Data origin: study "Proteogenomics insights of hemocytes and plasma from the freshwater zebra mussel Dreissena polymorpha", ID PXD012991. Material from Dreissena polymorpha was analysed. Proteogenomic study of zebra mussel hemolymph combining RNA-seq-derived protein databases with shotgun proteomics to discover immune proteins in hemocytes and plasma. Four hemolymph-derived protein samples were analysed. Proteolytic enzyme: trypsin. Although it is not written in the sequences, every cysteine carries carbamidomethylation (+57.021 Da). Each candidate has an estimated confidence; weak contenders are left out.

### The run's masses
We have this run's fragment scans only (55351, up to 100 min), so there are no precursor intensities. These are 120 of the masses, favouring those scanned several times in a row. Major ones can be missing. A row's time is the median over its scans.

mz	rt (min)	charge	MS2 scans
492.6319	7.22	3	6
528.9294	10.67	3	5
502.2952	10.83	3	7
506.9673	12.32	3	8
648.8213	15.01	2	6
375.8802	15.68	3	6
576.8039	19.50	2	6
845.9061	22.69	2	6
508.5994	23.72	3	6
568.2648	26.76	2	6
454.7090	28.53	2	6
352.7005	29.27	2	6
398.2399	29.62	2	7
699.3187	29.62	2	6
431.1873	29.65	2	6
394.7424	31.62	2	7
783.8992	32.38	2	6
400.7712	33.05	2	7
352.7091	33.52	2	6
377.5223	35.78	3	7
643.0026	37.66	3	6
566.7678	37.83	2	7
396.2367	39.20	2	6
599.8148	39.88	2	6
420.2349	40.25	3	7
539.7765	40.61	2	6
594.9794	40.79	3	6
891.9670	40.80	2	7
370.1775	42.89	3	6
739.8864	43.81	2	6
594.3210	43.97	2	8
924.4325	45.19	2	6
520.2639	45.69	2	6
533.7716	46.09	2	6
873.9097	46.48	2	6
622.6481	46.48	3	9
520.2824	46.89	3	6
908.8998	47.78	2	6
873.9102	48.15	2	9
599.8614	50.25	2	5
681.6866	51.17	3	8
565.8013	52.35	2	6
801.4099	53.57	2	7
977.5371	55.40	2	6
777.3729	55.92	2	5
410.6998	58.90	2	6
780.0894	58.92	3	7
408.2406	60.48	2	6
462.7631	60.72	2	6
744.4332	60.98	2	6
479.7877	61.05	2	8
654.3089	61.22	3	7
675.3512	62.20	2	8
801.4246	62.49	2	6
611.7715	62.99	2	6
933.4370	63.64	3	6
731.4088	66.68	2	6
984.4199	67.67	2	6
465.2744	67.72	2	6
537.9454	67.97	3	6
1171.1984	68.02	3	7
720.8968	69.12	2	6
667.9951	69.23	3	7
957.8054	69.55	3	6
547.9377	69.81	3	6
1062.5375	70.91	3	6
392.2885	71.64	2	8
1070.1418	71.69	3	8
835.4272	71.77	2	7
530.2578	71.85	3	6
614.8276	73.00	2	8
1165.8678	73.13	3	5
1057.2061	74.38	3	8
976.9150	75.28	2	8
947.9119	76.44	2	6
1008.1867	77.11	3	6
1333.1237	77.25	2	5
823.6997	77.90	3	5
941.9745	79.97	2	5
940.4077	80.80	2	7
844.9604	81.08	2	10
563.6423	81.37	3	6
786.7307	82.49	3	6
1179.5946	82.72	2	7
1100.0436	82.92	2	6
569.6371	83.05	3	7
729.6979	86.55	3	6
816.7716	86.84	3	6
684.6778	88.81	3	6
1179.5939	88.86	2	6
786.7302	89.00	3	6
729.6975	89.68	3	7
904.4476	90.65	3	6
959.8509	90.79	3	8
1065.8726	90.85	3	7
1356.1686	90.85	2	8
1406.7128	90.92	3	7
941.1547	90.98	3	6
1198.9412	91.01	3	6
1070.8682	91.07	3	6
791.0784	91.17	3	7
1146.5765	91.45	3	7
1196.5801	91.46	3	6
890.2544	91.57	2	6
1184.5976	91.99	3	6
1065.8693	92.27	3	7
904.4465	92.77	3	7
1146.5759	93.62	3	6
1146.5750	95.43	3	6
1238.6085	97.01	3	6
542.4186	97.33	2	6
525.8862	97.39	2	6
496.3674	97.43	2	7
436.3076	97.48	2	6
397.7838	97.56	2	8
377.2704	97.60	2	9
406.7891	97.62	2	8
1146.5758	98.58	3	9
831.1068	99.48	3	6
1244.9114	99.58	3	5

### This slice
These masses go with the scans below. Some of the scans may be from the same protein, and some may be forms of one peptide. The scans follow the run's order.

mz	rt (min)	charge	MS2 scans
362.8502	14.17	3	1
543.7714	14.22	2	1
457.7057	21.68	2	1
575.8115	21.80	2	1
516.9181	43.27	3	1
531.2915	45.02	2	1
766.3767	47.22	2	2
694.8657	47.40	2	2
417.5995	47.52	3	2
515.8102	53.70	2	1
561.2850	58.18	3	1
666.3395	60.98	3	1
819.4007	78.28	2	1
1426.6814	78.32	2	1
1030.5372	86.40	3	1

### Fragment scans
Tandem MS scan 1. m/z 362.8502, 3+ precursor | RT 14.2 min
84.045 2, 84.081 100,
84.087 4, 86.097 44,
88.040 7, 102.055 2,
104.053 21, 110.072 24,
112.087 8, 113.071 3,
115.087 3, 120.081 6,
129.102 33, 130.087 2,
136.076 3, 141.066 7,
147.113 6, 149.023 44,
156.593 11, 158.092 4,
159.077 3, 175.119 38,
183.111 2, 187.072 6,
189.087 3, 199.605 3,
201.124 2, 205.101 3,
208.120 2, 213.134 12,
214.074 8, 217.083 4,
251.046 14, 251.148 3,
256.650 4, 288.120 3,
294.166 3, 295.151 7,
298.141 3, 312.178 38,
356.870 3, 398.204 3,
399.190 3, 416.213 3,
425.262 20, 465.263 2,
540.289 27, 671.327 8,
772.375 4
Peptide: KADTMDIHR, probability 99%
Source protein: Tumor suppressor candidate 3 (DPMN_116978, A0A9D4KPN3)
Peak annotations:
mz,ion
84.08,K-NH3 immonium
86.10,L/I immonium
175.12,y1
312.18,y2
540.29,y4
110.07,H immonium
104.05,M immonium
425.26,y3
213.13,y3++
156.59,y2++
112.09,R-NH3 immonium
671.33,y5
88.04,D immonium
295.15,y2-NH3
187.07,AD internal
158.09,y1-NH3
772.38,y6
217.08,DT internal
398.20,b4-H2O
416.21,b4
399.19,b4-NH3
251.15,IH internal
298.14,b3-NH3
189.09,DT-CO internal
288.12,ADT internal
159.08,AD-CO internal
294.17,y2-H2O
199.61,b4-H2O++
183.11,b2-NH3

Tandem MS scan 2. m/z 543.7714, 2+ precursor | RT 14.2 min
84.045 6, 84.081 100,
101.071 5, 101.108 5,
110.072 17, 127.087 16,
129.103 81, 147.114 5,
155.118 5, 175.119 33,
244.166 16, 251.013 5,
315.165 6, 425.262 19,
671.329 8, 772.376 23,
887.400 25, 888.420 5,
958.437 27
Same neutral mass as scan 1, at another charge and at about the same time. Recurring here: that scan's y1, y3, y5 and y6.
Peptide: KADTMDIHR, probability 99%
Source protein: Tumor suppressor candidate 3 (DPMN_116978, A0A9D4KPN3)
Peak annotations:
mz,ion
84.08,K-NH3 immonium
175.12,y1
958.44,y8
887.40,y7
772.38,y6
425.26,y3
110.07,H immonium
671.33,y5
315.17,b3
101.11,a1

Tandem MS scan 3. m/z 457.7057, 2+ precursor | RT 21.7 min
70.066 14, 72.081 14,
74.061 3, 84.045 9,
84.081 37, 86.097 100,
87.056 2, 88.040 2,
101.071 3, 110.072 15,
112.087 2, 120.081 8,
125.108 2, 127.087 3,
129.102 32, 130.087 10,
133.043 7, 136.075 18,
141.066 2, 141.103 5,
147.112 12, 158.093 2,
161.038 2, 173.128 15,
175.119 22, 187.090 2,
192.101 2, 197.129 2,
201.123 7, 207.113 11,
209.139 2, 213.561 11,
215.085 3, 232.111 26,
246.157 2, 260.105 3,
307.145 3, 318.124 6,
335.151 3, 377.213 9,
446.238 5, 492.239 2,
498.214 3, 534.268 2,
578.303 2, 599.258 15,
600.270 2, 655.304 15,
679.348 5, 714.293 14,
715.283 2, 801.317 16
Peptide: LSDTYCR, probability 99%
Source protein: Reelin (DPMN_004902, A0A9D4RW06)
Peak annotations:
mz,ion
86.10,L/I immonium
175.12,y1
136.08,Y immonium
801.32,y6
173.13,a2
599.26,y4
714.29,y5
133.04,C(cam) immonium
201.12,b2
318.12,y2-NH3
498.21,y3
74.06,T immonium
335.15,y2
112.09,R-NH3 immonium
158.09,y1-NH3
88.04,D immonium

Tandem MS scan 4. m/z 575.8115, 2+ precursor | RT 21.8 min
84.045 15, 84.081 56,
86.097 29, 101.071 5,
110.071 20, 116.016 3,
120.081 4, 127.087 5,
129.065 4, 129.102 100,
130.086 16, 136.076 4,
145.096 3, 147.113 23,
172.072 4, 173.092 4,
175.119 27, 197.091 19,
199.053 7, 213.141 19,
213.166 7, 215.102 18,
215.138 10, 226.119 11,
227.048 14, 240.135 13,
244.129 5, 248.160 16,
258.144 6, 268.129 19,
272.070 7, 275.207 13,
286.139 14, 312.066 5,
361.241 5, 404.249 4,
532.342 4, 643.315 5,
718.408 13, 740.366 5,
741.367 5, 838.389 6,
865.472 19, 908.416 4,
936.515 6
Peptide: (+42.01)-ATAFADKKEK, probability 99%
Source protein: Heat shock 70 kDa protein 12B (DPMN_104247, A0A9D4K2Y5)
Peak annotations:
mz,ion
129.10,y1-H2O
84.08,K-NH3 immonium
147.11,y1
268.13,b3-H2O
197.09,b2-H2O
865.47,y7
215.10,b2
130.09,y1-NH3
84.05,E-H2O immonium
286.14,b3
718.41,y6
936.52,y8
258.14,a3
532.34,y4
404.25,y3
120.08,F immonium

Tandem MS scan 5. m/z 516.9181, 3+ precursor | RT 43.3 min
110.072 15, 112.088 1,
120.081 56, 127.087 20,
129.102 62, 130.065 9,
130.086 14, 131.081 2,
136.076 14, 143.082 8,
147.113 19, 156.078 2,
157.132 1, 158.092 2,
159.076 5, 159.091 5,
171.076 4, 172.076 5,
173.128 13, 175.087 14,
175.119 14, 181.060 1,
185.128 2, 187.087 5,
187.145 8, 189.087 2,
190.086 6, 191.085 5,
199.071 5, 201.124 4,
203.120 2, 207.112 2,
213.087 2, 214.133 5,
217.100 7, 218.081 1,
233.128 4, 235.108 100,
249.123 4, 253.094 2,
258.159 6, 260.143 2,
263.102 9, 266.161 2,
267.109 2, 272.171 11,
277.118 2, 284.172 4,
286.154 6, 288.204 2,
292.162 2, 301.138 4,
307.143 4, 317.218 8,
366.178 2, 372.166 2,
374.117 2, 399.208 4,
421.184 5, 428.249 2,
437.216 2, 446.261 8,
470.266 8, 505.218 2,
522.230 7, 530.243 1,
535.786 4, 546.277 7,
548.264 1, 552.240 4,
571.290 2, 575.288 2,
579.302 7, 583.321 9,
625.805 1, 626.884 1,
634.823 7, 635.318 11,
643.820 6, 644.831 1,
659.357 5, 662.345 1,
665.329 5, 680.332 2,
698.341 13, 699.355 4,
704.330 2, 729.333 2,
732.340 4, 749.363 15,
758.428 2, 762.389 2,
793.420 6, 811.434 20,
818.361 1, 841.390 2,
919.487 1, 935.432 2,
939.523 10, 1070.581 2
Peptide: DFESMKLDHEGLK, probability 99%
Source protein: Leucine-rich repeat flightless-interacting protein 2 (DPMN_149538, A0A9D4FG58)
Peak annotations:
mz,ion
235.11,a2
129.10,y1-H2O
120.08,F immonium
811.43,y7
147.11,y1
110.07,H immonium
130.09,y1-NH3
698.34,y6
635.32,y11-NH3++
939.52,y8
263.10,b2
583.32,y5
470.27,y8++
446.26,y4
317.22,y3
579.30,y10++
634.82,y11-H2O++
793.42,y7-H2O
643.82,y11++
552.24,b9++
249.12,FE-CO internal
535.79,y9++
253.09,DH internal
260.14,MK internal
680.33,y6-H2O
428.25,y4-H2O
277.12,FE internal
267.11,HE internal
366.18,LDH internal
437.22,HEGL internal
292.16,y5++

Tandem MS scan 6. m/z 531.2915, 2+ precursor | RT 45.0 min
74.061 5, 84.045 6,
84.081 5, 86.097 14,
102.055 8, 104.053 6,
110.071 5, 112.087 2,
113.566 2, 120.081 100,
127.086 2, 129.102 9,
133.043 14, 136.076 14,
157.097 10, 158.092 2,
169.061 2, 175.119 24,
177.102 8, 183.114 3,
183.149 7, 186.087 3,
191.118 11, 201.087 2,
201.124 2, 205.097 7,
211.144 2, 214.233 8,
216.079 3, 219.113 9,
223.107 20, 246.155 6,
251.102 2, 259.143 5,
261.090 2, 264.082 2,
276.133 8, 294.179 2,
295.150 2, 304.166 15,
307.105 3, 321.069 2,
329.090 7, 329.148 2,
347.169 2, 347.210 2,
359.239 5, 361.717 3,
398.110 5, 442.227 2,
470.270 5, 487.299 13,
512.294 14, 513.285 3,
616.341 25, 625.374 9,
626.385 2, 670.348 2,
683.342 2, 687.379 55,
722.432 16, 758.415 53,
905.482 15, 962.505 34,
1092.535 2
Peptide: VGFAAEQIAR, probability 99%
Source protein: Tumor suppressor candidate 3 (DPMN_116978, A0A9D4KPN3)
Peak annotations:
mz,ion
120.08,F immonium
687.38,y6
758.42,y7
962.51,y9
616.34,y5
175.12,y1
304.17,b3
905.48,y8
86.10,L/I immonium
487.30,y4
191.12,FA-CO internal
157.10,b2
219.11,FA internal
129.10,a2
177.10,GF-CO internal
276.13,GFA internal
102.06,E immonium
205.10,GF internal
84.05,E-H2O immonium
246.16,y2
359.24,y3
470.27,y4-NH3
158.09,y1-NH3
112.09,R-NH3 immonium
347.17,GFAA internal
442.23,AEQI internal
201.09,AE internal
670.35,y6-NH3

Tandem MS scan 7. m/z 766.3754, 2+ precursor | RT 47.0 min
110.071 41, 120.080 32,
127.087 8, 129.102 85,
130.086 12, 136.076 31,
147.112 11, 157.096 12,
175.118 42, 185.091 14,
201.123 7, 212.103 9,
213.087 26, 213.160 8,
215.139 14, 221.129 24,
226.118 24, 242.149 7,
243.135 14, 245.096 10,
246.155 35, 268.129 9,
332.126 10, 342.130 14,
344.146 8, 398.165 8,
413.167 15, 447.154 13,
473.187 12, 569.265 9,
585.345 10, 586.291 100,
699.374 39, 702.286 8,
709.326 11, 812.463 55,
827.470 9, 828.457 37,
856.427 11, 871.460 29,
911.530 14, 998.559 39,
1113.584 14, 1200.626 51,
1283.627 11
Peptide: SPM(+15.99)SDSVLLPNEAR, probability 99%
Source protein: Reelin (DPMN_004902, A0A9D4RW06)
Peak annotations:
mz,ion
586.29,y5
812.46,y7
1200.63,y11
175.12,y1
699.37,y6
998.56,y9
246.16,y2
185.09,b2
911.53,y8
1113.58,y10
447.15,PM(+15.99)SD internal
157.10,a2
332.13,b3
245.10,PM(+15.99) internal
268.13,b3-CH4SO
569.27,y5-NH3
212.10,PN internal
213.16,VL internal

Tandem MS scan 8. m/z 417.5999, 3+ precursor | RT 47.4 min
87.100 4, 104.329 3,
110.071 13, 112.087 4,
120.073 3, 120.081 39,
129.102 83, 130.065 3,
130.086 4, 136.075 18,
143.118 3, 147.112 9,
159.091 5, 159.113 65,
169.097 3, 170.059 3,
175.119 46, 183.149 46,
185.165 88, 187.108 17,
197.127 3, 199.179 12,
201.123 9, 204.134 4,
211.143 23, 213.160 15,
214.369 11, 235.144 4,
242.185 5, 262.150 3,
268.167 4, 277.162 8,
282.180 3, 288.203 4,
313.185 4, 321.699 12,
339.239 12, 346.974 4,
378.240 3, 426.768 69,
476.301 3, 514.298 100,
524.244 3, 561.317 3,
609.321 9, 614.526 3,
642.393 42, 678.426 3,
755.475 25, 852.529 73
Peptide: LVSVPLKPIER, probability 99%
Source protein: Reelin (DPMN_004902, A0A9D4RW06)
Peak annotations:
mz,ion
514.30,y4
185.17,a2
852.53,y7
426.77,y7++
159.11,VS-CO internal
183.15,PL-CO internal
175.12,y1
642.39,y5
755.48,y6
211.14,PL internal
187.11,VS internal
213.16,b2
339.24,PLK internal
321.70,y5++
242.19,LK internal
112.09,R-NH3 immonium
313.19,y5-NH3++
282.18,b3-H2O
378.24,y6++
476.30,y8++
197.13,VP internal
169.10,VS-H2O internal

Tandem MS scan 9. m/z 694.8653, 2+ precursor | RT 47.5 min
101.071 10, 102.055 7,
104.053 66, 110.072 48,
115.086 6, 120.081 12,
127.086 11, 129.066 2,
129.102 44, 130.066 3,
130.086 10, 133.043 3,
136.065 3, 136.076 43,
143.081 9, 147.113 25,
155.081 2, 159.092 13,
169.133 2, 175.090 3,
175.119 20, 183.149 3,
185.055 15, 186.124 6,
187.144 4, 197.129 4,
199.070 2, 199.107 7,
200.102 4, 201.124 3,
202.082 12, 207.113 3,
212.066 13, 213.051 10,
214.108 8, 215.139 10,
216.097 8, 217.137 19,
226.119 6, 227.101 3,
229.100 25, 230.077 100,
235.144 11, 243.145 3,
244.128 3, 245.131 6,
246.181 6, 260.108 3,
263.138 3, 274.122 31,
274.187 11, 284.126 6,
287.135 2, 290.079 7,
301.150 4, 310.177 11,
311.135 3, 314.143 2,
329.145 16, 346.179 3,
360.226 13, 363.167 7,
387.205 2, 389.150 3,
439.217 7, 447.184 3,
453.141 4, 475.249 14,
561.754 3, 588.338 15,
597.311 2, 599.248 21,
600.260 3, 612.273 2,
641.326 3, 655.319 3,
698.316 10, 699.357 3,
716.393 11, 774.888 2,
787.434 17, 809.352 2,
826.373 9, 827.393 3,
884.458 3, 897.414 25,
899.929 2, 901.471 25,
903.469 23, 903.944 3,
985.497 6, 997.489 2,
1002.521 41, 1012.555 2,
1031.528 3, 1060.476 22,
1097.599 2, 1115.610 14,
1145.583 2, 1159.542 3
Peptide: AAMLTNAQLDNVK, probability 99%
Source protein: Leucine-rich repeat flightless-interacting protein 2 (DPMN_149538, A0A9D4FG58)
Peak annotations:
mz,ion
104.05,M immonium
129.10,y1-H2O
1002.52,y9
274.12,b3
901.47,y8
147.11,y1
787.43,y7
329.15,DNV internal
588.34,y5
475.25,y4
1115.61,y10
360.23,y3
716.39,y6
130.09,y1-NH3
101.07,Q immonium
143.08,b2
985.50,y9-NH3
115.09,a2
246.18,y2
655.32,b7-H2O
346.18,MLT internal
1097.60,y10-H2O
387.21,b4
287.14,TNA internal

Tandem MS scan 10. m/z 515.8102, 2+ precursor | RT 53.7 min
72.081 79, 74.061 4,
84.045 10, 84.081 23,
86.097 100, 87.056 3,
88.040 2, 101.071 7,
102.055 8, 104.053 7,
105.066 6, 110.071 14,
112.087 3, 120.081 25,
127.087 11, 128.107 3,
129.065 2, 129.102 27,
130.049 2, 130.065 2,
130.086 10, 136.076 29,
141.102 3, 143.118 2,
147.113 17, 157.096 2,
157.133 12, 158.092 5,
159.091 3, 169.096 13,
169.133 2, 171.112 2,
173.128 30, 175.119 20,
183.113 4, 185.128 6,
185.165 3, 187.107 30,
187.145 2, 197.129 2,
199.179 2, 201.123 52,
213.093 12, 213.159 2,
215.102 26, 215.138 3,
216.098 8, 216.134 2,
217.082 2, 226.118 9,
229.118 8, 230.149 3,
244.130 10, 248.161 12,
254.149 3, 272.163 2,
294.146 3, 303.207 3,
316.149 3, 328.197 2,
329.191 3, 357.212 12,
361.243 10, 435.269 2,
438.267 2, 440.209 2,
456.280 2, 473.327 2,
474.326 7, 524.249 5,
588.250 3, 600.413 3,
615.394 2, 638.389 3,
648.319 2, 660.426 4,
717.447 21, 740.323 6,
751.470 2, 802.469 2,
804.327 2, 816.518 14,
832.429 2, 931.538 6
Peptide: VDVGSVIITK, probability 99%
Source protein: Signal recognition particle 54 kDa protein (DPMN_087353, A0A9D4QW16)
Peak annotations:
mz,ion
86.10,L/I immonium
72.08,V immonium
187.11,a2
129.10,y1-H2O
215.10,b2
84.08,K-NH3 immonium
717.45,y7
147.11,y1
816.52,y8
357.21,GSVI internal
248.16,y2
244.13,VGS internal
130.09,y1-NH3
361.24,y3
226.12,VGS-H2O internal
474.33,y4
931.54,y9
74.06,T immonium
660.43,y6
215.14,IT internal
230.15,y2-H2O
185.17,VI-CO internal
440.21,b5-H2O
88.04,D immonium
213.16,VI internal
187.15,IT-CO internal
197.13,IT-H2O internal
157.10,VG internal

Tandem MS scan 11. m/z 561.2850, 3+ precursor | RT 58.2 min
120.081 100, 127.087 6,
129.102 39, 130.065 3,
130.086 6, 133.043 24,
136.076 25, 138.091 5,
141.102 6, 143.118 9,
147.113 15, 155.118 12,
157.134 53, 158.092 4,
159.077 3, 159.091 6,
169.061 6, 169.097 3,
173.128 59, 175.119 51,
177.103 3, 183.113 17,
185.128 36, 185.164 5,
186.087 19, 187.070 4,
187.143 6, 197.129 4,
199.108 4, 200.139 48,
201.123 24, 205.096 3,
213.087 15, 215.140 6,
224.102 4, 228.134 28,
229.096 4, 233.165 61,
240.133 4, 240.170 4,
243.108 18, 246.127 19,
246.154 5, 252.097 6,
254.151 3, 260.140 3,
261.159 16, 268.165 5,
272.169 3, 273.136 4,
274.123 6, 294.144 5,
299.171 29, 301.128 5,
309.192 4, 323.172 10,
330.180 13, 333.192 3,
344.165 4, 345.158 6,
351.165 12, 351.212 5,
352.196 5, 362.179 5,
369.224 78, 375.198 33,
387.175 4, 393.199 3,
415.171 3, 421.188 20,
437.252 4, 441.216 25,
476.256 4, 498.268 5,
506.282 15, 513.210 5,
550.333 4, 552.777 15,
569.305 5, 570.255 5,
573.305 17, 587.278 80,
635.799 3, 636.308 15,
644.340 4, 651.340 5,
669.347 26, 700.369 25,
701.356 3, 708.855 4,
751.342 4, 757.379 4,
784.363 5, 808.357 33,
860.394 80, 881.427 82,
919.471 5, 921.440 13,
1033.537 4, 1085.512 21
Peptide: ALNLGQGFPDYHPPR, probability 99%
Source protein: Aminotransferase class I/classII large domain-containing protein (DPMN_152896, A0A9D4FMR8)
Peak annotations:
mz,ion
120.08,F immonium
881.43,y7
369.22,y3
157.13,a2
175.12,y1
185.13,b2
299.17,b3
669.35,y5
441.22,y7++
136.08,Y immonium
1085.51,y9
243.11,GQG internal
506.28,y4
513.21,PDYH internal
352.20,y3-NH3
351.21,y3-H2O
158.09,y1-NH3
635.80,y11++
272.17,y2

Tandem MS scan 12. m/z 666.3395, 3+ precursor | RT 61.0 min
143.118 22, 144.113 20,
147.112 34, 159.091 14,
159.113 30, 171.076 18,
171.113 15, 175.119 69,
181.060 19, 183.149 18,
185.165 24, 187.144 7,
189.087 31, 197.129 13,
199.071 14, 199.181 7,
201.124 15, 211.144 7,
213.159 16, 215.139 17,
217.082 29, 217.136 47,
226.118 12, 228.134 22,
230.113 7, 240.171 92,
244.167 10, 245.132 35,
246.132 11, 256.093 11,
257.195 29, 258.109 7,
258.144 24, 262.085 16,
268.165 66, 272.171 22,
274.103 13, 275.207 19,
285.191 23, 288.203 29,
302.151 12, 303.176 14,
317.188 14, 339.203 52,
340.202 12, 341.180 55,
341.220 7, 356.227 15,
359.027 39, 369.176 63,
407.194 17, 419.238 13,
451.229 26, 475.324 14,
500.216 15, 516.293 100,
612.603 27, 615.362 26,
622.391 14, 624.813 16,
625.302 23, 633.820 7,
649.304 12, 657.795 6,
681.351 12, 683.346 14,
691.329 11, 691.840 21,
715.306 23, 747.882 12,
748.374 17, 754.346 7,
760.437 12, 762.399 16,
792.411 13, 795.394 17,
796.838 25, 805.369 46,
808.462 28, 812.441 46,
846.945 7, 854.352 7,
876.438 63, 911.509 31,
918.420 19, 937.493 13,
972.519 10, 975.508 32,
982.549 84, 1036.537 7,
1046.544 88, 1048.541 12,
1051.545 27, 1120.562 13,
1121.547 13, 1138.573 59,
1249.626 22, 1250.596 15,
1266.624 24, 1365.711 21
Peptide: ESGLMIVQSNEGEFSLKK selected as M+1, probability 99%
Source protein: Leucine-rich repeat flightless-interacting protein 2 (DPMN_149538, A0A9D4FG58)
Peak annotations:
mz,ion
369.18,b4-H2O
1138.57,y10
147.11,y1
189.09,a2
217.08,b2
257.20,y2-H2O
808.46,y7
1051.55,y9
1266.62,y11
258.14,SGL internal
625.30,y11-NH3++
1365.71,y12
275.21,y2
624.81,y11-H2O++
500.22,b5-H2O
199.07,b2-H2O
683.35,y12++
475.32,y4
622.39,y5
1121.55,y10-NH3
1120.56,y10-H2O
274.10,b3
937.49,y8
302.15,GLM internal
256.09,b3-H2O
633.82,y11++
341.22,IVQ internal

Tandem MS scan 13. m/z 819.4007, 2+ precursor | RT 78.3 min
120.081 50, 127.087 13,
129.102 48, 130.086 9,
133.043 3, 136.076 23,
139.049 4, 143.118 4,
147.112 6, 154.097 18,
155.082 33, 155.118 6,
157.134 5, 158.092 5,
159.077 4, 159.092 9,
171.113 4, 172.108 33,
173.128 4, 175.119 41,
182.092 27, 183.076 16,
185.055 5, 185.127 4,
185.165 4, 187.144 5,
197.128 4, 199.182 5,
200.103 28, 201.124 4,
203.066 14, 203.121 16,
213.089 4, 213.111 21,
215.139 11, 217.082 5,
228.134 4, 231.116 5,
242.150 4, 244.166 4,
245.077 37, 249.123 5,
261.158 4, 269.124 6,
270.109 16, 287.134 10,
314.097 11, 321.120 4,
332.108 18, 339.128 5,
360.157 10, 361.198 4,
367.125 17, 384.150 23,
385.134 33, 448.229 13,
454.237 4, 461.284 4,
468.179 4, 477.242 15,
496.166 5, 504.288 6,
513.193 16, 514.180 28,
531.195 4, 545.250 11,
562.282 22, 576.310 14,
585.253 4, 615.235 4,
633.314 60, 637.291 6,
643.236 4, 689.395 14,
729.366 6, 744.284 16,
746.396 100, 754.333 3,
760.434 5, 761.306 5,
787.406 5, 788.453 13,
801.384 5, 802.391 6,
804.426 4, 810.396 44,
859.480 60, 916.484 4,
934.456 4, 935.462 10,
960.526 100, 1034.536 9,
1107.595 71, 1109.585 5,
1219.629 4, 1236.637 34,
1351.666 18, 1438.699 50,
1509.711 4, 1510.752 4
Peptide: QASDEFTILANSWR, probability 99%
Source protein: Tumor suppressor candidate 3 (DPMN_116978, A0A9D4KPN3)
Peak annotations:
mz,ion
960.53,y8
746.40,y6
1107.60,y9
859.48,y7
633.31,y5
120.08,F immonium
1438.70,y12
810.40,parent-H2O++
175.12,y1
245.08,DE internal
1236.64,y10
172.11,a2
385.13,b4-NH3
200.10,b2
514.18,b5-NH3
182.09,b2-H2O
384.15,b4-H2O
332.11,SDE internal
1351.67,y11
270.11,b3-NH3
513.19,b5-H2O
183.08,b2-NH3
203.07,SD internal
448.23,y3
215.14,TI internal
314.10,SDE-H2O internal
545.25,y4-NH3
287.13,b3
159.09,W immonium
729.37,y6-NH3
269.12,b3-H2O
249.12,FT internal
157.13,LA-CO internal
185.06,SD-H2O internal
158.09,y1-NH3
761.31,b7-H2O
187.14,TI-CO internal
217.08,DE-CO internal
159.08,AS internal
361.20,y2
185.13,LA internal
197.13,TI-H2O internal
Likely interfering peptide: VMEDGDLKIGEIQEIVLVGGSTR (3+), giving b2 231.12, b3 360.16, y5 477.24, y6 576.31, y7 689.40

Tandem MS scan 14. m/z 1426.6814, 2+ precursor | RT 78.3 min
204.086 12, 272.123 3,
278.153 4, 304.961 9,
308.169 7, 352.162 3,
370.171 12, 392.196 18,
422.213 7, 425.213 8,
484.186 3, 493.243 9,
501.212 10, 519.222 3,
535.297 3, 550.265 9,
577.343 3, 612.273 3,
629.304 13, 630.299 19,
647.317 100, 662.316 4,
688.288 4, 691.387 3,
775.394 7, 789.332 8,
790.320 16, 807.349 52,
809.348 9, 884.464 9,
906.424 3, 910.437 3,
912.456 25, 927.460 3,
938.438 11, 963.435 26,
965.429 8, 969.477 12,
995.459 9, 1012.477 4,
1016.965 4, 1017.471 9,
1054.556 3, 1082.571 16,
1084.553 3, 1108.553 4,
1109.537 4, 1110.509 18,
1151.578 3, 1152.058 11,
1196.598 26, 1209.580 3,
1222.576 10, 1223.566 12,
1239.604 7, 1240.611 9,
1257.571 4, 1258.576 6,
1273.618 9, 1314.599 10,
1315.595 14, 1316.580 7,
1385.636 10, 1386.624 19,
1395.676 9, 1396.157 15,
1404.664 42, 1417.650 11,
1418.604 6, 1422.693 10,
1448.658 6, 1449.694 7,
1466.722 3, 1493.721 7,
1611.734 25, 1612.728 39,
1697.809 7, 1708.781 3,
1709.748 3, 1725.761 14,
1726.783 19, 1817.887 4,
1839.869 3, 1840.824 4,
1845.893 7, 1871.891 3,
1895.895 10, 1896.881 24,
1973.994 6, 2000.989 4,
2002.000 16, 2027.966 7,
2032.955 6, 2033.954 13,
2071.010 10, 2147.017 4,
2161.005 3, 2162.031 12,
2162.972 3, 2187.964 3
Peptide: unknown

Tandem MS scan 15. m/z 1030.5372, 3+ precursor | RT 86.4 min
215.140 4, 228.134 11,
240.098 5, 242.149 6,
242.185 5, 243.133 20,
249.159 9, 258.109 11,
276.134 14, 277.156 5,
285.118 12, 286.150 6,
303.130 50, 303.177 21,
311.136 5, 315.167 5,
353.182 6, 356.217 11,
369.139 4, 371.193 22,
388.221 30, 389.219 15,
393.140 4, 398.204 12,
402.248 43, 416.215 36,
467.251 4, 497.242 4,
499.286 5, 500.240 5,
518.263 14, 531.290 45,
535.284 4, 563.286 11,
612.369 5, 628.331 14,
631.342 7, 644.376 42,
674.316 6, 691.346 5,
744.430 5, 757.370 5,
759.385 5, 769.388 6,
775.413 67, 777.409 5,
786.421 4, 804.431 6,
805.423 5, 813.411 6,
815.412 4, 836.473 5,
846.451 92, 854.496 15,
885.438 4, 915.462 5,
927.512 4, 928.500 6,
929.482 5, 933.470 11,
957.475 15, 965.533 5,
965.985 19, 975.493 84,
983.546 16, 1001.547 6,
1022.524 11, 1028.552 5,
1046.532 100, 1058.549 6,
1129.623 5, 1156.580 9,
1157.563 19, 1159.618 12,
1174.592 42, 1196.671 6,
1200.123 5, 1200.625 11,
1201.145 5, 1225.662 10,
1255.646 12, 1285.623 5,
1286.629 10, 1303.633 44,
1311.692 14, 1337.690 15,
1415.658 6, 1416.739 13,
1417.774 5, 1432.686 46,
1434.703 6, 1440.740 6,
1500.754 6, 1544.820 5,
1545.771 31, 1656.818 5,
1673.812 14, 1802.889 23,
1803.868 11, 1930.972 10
Peptide: TSNIFQLELLKEQLEEQAEAMLEVQR, probability 99%
Source protein: Leucine-rich repeat flightless-interacting protein 2 (DPMN_149538, A0A9D4FG58)
Peak annotations:
mz,ion
1046.53,b9
846.45,y7
975.49,y8
775.41,y6
303.13,b3
1432.69,y12
531.29,y4
1303.63,y11
402.25,y3
644.38,y5
1174.59,y10
416.22,b4
1545.77,y13
388.22,a4
1802.89,y15
371.19,QLE internal
303.18,y2
243.13,LE internal
1157.56,y10-NH3
965.99,y16++
389.22,IFQ internal
1337.69,y22++
957.48,y8-H2O
518.26,FQLE internal
276.13,FQ internal
1673.81,y14
285.12,b3-H2O
1255.65,y21-NH3++
1159.62,b10
398.20,b4-H2O
933.47,b8
258.11,EQ internal
563.29,b5
1200.63,y20++ isotope
228.13,NI internal
1022.52,b17++
356.22,LEL internal
1930.97,y16
1286.63,y11-NH3
1156.58,y10-H2O
286.15,y2-NH3
1415.66,y12-NH3
804.43,b7
674.32,b6-NH3
242.15,QL internal
353.18,QLE-H2O internal
1285.62,y11-H2O
1656.82,y14-NH3
240.10,EQ-H2O internal
915.46,b8-H2O
315.17,SNI internal
242.19,LK internal
1544.82,b13
1200.12,y20++
500.24,EQLE internal
691.35,b6
499.29,LKEQ internal
1028.55,b9-H2O
786.42,b7-H2O
215.14,LE-CO internal

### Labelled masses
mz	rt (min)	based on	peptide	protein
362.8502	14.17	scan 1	KADTMDIHR	Tumor suppressor candidate 3 (A0A9D4KPN3)
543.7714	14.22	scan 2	KADTMDIHR	Tumor suppressor candidate 3 (A0A9D4KPN3)
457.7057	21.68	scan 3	LSDTYCR	Reelin (A0A9D4RW06)
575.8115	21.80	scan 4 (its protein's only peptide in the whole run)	(+42.01)-ATAFADKKEK	Heat shock 70 kDa protein 12B (A0A9D4K2Y5) (rests on one peptide)
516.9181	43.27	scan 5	DFESMKLDHEGLK	Leucine-rich repeat flightless-interacting protein 2 (A0A9D4FG58)
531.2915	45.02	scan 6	VGFAAEQIAR	Tumor suppressor candidate 3 (A0A9D4KPN3)
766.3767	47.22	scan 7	SPM(+15.99)SDSVLLPNEAR	Reelin (A0A9D4RW06)
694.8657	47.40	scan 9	AAMLTNAQLDNVK	Leucine-rich repeat flightless-interacting protein 2 (A0A9D4FG58)
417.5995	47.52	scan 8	LVSVPLKPIER	Reelin (A0A9D4RW06)
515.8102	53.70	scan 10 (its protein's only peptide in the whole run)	VDVGSVIITK	Signal recognition particle 54 kDa protein (A0A9D4QW16) (rests on one peptide)
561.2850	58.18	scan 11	ALNLGQGFPDYHPPR	Aminotransferase class I/classII large domain-containing protein (A0A9D4FMR8)
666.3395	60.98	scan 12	ESGLMIVQSNEGEFSLKK selected as M+1	Leucine-rich repeat flightless-interacting protein 2 (A0A9D4FG58)
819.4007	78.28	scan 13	QASDEFTILANSWR	Tumor suppressor candidate 3 (A0A9D4KPN3)
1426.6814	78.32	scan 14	unknown	-
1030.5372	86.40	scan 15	TSNIFQLELLKEQLEEQAEAMLEVQR	Leucine-rich repeat flightless-interacting protein 2 (A0A9D4FG58)

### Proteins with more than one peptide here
- Scans 1, 2, 6 and 13: 3 peptides of Tumor suppressor candidate 3 (DPMN_116978, A0A9D4KPN3). These scans cover residues 87-100 and 145-163 of its 330 residues.
- Scans 3, 7 and 8: 3 peptides of Reelin (DPMN_004902, A0A9D4RW06). These scans cover residues 634-644, 934-947 and 1004-1010 of its 1178 residues.
- Scans 5, 9, 12 and 15: 4 peptides of Leucine-rich repeat flightless-interacting protein 2 (DPMN_149538, A0A9D4FG58). These scans cover residues 93-131, 146-158 and 170-187 of its 373 residues.